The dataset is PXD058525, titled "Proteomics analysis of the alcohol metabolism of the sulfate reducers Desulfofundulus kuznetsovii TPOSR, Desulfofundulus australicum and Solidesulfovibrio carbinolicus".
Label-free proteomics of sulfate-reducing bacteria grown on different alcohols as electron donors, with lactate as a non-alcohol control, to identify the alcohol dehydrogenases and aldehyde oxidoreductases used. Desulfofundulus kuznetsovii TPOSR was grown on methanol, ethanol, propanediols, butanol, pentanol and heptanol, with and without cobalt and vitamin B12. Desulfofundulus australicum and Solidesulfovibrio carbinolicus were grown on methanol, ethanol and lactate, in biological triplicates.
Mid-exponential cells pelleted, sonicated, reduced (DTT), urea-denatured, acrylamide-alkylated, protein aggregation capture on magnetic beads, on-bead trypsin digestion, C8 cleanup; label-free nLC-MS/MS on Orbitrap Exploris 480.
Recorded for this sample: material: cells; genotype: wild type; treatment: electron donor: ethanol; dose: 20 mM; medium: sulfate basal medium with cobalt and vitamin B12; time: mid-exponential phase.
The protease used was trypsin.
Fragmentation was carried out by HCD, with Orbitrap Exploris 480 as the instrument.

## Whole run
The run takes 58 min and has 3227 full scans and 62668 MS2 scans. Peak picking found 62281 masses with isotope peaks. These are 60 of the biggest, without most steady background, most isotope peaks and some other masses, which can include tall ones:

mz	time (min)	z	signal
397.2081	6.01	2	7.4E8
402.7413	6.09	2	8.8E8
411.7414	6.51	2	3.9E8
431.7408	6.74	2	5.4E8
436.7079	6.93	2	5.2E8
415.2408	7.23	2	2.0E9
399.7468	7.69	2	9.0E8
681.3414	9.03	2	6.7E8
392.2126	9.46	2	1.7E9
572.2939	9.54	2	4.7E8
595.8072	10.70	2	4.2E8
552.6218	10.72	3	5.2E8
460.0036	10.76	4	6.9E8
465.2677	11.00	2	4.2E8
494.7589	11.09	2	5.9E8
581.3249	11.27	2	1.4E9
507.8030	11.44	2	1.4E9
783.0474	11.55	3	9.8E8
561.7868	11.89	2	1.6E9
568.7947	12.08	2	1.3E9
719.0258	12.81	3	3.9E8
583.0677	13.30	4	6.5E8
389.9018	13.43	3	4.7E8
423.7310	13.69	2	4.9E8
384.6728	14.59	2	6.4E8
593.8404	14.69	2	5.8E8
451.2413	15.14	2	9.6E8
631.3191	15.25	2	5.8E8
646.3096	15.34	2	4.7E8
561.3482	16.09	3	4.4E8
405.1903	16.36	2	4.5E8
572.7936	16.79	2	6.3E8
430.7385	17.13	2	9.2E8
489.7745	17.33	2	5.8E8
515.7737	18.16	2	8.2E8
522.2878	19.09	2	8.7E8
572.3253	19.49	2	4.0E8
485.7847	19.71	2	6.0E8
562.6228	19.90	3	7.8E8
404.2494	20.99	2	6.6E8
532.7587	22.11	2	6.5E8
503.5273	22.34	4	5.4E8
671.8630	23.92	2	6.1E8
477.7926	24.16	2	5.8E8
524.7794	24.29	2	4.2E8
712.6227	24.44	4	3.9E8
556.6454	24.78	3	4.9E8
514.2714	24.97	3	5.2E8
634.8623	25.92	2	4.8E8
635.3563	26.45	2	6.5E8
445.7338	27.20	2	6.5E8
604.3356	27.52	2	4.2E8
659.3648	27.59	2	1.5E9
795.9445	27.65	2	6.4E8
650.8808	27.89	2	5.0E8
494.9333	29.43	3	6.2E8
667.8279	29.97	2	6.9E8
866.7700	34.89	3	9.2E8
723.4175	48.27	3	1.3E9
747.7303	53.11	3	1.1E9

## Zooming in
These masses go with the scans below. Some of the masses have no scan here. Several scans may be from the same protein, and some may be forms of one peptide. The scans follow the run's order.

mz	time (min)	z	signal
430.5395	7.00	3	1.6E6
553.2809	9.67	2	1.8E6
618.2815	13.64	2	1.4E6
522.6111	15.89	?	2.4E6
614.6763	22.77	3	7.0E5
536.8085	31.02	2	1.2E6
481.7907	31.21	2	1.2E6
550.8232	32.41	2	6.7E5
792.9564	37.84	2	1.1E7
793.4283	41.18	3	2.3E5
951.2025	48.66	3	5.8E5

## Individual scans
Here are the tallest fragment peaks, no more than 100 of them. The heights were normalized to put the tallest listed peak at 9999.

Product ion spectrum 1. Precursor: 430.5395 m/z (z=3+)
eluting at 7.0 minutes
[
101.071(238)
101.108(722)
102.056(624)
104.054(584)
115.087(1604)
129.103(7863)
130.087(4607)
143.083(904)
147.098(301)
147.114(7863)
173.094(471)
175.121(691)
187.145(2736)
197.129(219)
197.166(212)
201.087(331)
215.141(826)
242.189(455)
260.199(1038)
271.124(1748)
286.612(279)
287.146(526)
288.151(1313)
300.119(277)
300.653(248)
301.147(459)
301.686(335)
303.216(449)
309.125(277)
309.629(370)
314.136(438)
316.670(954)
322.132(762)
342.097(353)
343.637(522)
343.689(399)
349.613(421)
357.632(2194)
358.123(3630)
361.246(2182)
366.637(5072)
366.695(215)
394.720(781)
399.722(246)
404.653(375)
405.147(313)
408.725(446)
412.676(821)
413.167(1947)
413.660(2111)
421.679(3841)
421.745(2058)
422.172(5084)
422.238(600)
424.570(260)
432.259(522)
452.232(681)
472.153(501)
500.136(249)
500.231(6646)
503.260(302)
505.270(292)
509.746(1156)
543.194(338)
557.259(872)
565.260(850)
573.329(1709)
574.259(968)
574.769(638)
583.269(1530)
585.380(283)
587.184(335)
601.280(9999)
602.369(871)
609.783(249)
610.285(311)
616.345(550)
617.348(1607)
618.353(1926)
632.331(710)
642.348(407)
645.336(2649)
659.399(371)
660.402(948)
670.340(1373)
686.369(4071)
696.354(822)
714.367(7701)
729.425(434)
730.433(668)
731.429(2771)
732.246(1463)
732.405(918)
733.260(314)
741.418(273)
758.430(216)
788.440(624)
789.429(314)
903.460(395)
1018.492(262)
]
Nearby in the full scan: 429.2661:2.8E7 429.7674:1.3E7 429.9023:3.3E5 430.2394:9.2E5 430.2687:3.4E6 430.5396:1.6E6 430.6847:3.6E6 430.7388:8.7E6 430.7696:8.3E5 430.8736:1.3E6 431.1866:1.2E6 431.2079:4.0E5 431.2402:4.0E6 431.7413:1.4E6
Peptide: AAEDDGEGIEKR (prob. 0.99)
Annotation: 101.108 (imm K) | 102.056 (imm E) | 115.087 (a2) | 143.083 (b2) | 175.121 (y1) | 301.686 (y5 2+) | 303.216 (y2) | 394.720 (y7 2+) | 432.259 (y3) | 452.232 (y8 2+) | 509.746 (y9 2+) | 565.260 (y10-H2O 2+) | 574.259 (y10 2+) | 601.280 (y11-NH3 2+) | 602.369 (y5) | 609.783 (y11 2+) | 610.285 (y11 2+ iso1) | 788.440 (y7) | 903.460 (y8) | 1018.492 (y9)

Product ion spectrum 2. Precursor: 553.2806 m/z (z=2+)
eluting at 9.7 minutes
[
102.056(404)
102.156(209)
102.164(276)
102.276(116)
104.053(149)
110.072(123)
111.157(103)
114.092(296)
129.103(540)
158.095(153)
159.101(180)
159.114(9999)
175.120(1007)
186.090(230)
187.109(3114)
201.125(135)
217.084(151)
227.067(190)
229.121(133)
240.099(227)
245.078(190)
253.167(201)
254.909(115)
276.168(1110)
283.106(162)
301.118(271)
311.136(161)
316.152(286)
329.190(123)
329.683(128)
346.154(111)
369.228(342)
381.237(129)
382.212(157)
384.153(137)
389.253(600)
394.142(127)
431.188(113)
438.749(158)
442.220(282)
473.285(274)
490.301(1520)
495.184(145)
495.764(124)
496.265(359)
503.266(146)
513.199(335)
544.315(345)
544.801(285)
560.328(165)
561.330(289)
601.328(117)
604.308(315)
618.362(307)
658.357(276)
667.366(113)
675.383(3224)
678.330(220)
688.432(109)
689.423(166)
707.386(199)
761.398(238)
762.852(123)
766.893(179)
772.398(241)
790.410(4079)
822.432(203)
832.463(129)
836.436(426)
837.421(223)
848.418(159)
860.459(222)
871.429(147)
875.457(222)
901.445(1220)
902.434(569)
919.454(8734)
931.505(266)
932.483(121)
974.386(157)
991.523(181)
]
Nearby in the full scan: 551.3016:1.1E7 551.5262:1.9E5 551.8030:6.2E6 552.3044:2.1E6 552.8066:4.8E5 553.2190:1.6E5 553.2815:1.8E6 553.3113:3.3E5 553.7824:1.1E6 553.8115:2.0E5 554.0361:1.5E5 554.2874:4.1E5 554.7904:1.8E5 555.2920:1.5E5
Peptide: SVEDGQTITR (prob. 0.99)
Annotation: 102.056 (imm E) | 158.095 (y1-NH3) | 159.114 (a2) | 175.120 (y1) | 186.090 (internal-GQ) | 187.109 (b2) | 201.125 (internal-VE-CO) | 217.084 (internal-ED-CO) | 227.067 (internal-ED-H2O) | 229.121 (internal-VE) | 245.078 (internal-ED) | 276.168 (y2) | 301.118 (internal-DGQ) | 316.152 (b3) | 329.190 (y6-H2O 2+) | 329.683 (y6-NH3 2+) | 389.253 (y3) | 490.301 (y4) | 601.328 (y5-NH3) | 618.362 (y5) | 658.357 (y6-NH3) | 675.383 (y6) | 772.398 (y7-H2O) | 790.410 (y7) | 901.445 (y8-H2O) | 902.434 (y8-NH3) | 919.454 (y8)
Likely also present: LREYAGAVAR (2+), giving 473.285 (y5) | 707.386 (y7) | 761.398 (b7) | 836.436 (y8) | 931.505 (b9)

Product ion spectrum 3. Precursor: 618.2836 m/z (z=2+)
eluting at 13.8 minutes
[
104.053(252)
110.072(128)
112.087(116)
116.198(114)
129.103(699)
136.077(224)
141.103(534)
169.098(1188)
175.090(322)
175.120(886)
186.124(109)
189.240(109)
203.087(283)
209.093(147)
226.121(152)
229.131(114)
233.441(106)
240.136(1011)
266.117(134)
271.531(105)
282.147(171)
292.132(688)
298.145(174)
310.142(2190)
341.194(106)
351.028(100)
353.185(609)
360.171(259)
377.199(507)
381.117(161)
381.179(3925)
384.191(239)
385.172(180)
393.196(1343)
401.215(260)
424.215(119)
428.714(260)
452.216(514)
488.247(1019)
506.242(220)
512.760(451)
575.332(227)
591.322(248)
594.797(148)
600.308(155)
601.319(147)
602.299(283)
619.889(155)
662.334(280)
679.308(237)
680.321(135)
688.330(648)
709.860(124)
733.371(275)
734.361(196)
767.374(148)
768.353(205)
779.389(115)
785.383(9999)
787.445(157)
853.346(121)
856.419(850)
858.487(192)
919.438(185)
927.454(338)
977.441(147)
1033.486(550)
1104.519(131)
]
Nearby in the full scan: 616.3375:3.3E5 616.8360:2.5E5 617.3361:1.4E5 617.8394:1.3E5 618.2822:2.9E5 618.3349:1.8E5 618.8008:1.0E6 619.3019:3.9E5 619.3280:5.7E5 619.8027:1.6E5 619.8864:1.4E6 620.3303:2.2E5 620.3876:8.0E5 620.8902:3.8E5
Peptide: MAGGGEAGVEMAR (prob. 0.90)
Annotation: 104.053 (imm M) | 112.087 (imm R-NH3) | 175.090 (a2) | 175.120 (y1) | 203.087 (b2) | 229.131 (y2-NH3) | 360.171 (y3-NH3) | 377.199 (y3) | 506.242 (y4) | 662.334 (y6) | 733.371 (y7) | 919.438 (y9) | 1033.486 (y11) | 1104.519 (y12)

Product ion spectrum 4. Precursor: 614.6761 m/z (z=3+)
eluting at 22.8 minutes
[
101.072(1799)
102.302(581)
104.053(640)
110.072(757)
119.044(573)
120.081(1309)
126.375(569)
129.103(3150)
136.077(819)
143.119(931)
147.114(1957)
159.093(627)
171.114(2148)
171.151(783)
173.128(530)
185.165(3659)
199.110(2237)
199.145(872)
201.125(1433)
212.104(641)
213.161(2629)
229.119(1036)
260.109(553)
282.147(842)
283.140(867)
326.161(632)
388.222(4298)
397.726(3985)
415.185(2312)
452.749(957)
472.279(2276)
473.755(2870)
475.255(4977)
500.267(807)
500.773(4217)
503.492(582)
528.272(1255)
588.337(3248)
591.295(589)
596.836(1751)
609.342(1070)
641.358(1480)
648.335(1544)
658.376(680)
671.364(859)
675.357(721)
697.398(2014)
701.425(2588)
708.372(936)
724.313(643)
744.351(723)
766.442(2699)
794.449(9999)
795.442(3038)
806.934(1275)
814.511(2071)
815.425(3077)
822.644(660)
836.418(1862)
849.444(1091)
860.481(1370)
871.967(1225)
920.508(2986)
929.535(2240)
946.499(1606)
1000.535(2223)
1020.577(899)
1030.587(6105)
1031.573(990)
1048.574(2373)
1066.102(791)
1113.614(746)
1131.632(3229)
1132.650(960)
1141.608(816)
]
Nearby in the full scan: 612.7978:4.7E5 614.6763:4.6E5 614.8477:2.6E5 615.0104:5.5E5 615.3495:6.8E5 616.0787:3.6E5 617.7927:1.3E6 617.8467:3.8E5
Peptide: VLWRPNPGQPPQPLDK (prob. 0.99)
Annotation: 101.072 (imm Q) | 129.103 (y1-H2O) | 147.114 (y1) | 159.093 (imm W) | 185.165 (a2) | 213.161 (b2) | 283.140 (internal-PGQ) | 397.726 (y7 2+) | 452.749 (y8-H2O 2+) | 472.279 (y4) | 591.295 (internal-PNPGQP) | 648.335 (internal-PPQPLD) | 697.398 (y6) | 766.442 (b6) | 794.449 (y7) | 815.425 (y14 2+) | 871.967 (y15 2+) | 920.508 (b8) | 1020.577 (a9) | 1048.574 (b9)

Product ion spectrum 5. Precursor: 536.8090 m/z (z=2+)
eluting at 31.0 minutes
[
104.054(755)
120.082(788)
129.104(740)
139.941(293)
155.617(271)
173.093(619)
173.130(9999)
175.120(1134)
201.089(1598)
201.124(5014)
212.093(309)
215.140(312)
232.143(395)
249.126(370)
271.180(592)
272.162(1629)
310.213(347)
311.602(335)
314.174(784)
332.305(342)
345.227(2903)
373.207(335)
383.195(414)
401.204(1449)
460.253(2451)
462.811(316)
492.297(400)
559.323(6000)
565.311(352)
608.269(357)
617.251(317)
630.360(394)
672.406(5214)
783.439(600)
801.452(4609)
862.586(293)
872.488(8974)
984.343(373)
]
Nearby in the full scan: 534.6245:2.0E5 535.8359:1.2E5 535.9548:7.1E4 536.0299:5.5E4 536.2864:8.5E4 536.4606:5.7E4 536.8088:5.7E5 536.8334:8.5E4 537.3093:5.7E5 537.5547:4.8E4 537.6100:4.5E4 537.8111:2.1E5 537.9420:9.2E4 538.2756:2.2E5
Peptide: SLAEIVDLGR (prob. 0.99)
Annotation: 173.093 (internal-AE-CO) | 173.130 (a2) | 175.120 (y1) | 201.089 (internal-AE) | 201.124 (b2) | 232.143 (y2) | 272.162 (b3) | 314.174 (internal-LAE) | 345.227 (y3) | 373.207 (a4) | 383.195 (b4-H2O) | 401.204 (b4) | 460.253 (y4) | 559.323 (y5) | 672.406 (y6) | 783.439 (y7-H2O) | 801.452 (y7) | 872.488 (y8)

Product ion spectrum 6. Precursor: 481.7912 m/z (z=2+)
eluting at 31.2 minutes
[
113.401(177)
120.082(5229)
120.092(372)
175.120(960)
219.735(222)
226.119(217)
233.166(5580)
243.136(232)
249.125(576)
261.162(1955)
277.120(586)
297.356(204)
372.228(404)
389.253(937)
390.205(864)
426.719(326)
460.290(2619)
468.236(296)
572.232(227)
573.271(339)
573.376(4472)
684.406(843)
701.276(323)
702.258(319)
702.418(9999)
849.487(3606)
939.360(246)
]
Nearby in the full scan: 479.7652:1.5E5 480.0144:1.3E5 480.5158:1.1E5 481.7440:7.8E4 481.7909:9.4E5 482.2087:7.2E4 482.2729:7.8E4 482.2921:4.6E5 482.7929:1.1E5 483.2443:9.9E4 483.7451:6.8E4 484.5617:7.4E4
Peptide: LFELATLR (prob. 0.99)
Annotation: 120.082 (imm F) | 175.120 (y1) | 233.166 (a2) | 243.136 (internal-EL) | 249.125 (internal-FE-CO) | 261.162 (b2) | 277.120 (internal-FE) | 372.228 (y3-NH3) | 389.253 (y3) | 390.205 (b3) | 460.290 (y4) | 573.376 (y5) | 684.406 (y6-H2O) | 702.418 (y6) | 849.487 (y7)

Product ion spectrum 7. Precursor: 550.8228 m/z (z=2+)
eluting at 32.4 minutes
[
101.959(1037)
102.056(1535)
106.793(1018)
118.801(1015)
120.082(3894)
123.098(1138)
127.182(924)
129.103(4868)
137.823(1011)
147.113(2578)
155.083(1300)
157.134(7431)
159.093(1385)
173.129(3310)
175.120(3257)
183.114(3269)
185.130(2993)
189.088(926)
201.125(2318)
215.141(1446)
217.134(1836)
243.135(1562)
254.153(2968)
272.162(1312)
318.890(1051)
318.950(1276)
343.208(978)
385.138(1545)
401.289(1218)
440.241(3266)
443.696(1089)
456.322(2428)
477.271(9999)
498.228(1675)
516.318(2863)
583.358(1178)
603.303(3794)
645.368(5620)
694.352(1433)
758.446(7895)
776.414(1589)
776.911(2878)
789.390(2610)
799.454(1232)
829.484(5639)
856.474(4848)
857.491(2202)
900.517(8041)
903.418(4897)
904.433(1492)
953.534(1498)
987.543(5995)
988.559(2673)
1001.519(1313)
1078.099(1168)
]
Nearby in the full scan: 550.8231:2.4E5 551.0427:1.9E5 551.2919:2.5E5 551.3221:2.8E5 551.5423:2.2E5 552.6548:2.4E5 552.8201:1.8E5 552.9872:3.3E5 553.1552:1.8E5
Peptide: LSAALEDILR (prob. 0.99)
Annotation: 102.056 (imm E) | 173.129 (a2) | 175.120 (y1) | 183.114 (b2-H2O) | 201.125 (b2) | 254.153 (b3-H2O) | 272.162 (b3) | 401.289 (y3) | 516.318 (y4) | 645.368 (y5) | 758.446 (y6) | 829.484 (y7) | 900.517 (y8) | 987.543 (y9)

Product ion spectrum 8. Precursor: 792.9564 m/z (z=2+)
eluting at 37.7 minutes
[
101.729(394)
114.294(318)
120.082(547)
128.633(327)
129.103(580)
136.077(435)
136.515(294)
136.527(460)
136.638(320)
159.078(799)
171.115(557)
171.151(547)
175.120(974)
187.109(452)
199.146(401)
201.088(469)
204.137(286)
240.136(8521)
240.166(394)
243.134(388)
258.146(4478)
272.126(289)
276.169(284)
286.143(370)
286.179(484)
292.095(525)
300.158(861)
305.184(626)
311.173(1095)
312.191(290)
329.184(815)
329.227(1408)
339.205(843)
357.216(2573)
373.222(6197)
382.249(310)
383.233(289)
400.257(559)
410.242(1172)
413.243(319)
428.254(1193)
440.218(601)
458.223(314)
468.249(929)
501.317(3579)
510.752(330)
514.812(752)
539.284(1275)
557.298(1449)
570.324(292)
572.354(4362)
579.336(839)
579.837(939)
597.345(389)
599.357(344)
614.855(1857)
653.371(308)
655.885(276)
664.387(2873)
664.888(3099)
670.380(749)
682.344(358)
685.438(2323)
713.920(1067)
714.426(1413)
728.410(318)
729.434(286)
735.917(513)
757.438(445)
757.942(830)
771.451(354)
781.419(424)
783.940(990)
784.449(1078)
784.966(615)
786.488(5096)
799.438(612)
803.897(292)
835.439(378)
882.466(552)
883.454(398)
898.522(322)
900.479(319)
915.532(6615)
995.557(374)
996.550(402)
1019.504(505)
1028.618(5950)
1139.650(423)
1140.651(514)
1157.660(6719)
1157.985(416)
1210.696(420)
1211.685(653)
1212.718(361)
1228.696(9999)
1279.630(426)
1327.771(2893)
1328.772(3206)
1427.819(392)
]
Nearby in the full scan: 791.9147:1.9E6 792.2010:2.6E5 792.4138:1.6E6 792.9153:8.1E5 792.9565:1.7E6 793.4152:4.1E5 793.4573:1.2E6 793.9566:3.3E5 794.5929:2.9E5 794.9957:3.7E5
Peptide: unidentified

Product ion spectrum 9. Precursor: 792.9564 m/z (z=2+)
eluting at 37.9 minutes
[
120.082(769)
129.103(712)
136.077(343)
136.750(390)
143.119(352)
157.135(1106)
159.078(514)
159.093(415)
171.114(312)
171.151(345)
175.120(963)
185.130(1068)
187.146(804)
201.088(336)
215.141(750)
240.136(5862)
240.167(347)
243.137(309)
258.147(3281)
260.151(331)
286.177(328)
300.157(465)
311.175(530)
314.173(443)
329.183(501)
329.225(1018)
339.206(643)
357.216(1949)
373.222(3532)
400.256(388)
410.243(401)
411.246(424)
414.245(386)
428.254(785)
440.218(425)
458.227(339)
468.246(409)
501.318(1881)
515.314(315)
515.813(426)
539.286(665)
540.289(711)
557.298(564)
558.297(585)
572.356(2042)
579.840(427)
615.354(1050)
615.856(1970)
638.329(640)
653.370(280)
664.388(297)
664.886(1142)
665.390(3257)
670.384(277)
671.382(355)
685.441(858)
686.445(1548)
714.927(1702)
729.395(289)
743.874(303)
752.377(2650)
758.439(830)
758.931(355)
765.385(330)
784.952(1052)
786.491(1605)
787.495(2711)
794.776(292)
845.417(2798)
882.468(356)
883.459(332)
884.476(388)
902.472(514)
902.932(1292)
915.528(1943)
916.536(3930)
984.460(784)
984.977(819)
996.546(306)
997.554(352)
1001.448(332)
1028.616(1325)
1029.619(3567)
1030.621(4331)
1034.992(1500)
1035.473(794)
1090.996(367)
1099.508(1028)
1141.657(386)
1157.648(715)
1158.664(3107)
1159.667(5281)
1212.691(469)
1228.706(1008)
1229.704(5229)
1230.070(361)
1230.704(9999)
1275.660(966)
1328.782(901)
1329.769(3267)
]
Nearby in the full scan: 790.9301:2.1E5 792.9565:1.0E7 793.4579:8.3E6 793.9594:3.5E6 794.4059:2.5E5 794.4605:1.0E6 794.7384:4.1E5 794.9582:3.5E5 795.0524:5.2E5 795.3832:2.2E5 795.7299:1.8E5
Peptide: no confident match

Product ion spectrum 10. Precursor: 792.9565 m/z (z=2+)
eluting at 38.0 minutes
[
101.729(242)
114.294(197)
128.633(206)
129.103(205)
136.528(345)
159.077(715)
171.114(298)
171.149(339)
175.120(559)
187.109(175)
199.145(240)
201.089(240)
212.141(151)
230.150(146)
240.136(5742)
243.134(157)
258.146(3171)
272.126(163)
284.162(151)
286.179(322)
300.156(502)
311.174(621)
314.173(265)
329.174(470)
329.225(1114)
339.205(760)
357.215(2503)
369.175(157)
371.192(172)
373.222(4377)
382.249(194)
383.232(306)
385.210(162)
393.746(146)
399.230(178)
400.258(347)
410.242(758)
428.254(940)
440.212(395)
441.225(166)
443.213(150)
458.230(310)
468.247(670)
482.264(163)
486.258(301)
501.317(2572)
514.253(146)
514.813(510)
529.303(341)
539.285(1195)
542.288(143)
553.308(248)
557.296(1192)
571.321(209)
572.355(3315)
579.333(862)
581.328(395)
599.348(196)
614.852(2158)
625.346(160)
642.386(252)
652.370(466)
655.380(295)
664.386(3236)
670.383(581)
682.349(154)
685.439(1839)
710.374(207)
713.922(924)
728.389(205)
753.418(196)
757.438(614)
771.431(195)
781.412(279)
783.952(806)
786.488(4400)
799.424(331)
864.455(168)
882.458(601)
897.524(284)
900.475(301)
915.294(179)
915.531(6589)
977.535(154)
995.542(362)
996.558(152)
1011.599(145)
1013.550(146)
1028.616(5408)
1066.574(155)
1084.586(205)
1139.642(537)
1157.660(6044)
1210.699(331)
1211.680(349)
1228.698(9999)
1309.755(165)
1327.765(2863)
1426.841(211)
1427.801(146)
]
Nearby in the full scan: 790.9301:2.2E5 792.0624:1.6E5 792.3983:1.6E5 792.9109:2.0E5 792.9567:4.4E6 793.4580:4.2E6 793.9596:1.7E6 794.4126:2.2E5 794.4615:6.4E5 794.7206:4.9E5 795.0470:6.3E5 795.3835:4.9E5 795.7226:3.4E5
Peptide: unassigned

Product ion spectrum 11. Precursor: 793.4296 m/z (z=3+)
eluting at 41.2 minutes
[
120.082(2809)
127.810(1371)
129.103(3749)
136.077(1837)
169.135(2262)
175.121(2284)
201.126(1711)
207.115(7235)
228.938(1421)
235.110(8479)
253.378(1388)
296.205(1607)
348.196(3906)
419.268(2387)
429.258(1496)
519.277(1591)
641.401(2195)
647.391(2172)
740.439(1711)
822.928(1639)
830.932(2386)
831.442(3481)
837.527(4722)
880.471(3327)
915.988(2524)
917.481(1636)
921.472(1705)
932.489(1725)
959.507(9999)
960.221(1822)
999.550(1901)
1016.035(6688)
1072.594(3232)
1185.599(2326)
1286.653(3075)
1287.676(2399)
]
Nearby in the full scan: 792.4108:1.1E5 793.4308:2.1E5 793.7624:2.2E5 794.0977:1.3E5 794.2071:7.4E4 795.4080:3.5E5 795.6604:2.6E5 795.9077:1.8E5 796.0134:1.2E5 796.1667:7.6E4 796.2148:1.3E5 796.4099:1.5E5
Peptide: SFIISAVNFLTGEKMHTDLVR (prob. 0.99)
Annotation: 120.082 (imm F) | 175.121 (y1) | 201.126 (internal-IS) | 207.115 (a2) | 235.110 (b2) | 348.196 (b3) | 830.932 (y14 2+) | 880.471 (y15 2+) | 915.988 (y16 2+) | 959.507 (y17 2+) | 999.550 (y8) | 1016.035 (y18 2+) | 1072.594 (y19 2+) | 1185.599 (y10) | 1286.653 (y11)

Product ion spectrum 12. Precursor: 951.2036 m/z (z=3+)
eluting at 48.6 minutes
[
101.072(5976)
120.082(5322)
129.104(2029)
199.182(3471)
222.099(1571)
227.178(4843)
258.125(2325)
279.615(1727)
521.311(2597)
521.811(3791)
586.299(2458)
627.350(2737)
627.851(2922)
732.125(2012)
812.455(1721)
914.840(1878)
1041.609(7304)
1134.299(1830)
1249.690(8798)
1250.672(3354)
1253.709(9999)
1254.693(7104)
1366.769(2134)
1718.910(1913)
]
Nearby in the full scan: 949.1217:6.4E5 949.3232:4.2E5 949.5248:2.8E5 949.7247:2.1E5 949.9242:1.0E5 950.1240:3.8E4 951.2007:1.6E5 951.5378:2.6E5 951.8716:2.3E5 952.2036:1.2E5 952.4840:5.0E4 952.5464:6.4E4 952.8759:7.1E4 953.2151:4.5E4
Peptide: LLQPAFQAALLDGFLPDPALLTEKNR (prob. 0.60)
Annotation: 101.072 (imm Q) | 120.082 (imm F) | 199.182 (a2) | 227.178 (b2) | 521.311 (y9 2+) | 586.299 (internal-PAFQAA) | 627.350 (y11 2+) | 627.851 (y11 2+ iso1) | 1041.609 (y9) | 1253.709 (y11) | 1366.769 (y12)

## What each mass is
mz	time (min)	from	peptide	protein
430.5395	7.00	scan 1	AAEDDGEGIEKR	DNA repair protein RecN (A0A4P6HG89)
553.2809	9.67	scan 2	SVEDGQTITR	DNA repair protein RecN (A0A4P6HG89)
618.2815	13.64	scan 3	MAGGGEAGVEMAR	DNA repair protein RecN (A0A4P6HG89)
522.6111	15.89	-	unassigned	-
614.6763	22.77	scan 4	VLWRPNPGQPPQPLDK	DNA repair protein RecN (A0A4P6HG89)
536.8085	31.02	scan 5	SLAEIVDLGR	DNA repair protein RecN (A0A4P6HG89)
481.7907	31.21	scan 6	LFELATLR	DNA repair protein RecN (A0A4P6HG89)
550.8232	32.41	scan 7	LSAALEDILR	DNA repair protein RecN (A0A4P6HG89)
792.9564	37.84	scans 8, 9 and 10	unassigned	-
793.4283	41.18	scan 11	SFIISAVNFLTGEKMHTDLVR	DNA repair protein RecN (A0A4P6HG89)
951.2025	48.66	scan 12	LLQPAFQAALLDGFLPDPALLTEKNR (uncertain)	DNA repair protein RecN (A0A4P6HG89), if the peptide is right

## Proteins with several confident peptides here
- Scans 1, 2, 3, 4, 5, 6, 7 and 11: 8 peptides of DNA repair protein RecN (C3Y92_00310, A0A4P6HG89, Solidesulfovibrio carbinolicus). These scans cover residues 36-56, 274-293, 299-308, 356-365, 402-417, 495-504 and 520-532 of its 542 residues. Scan 12 may belong here too.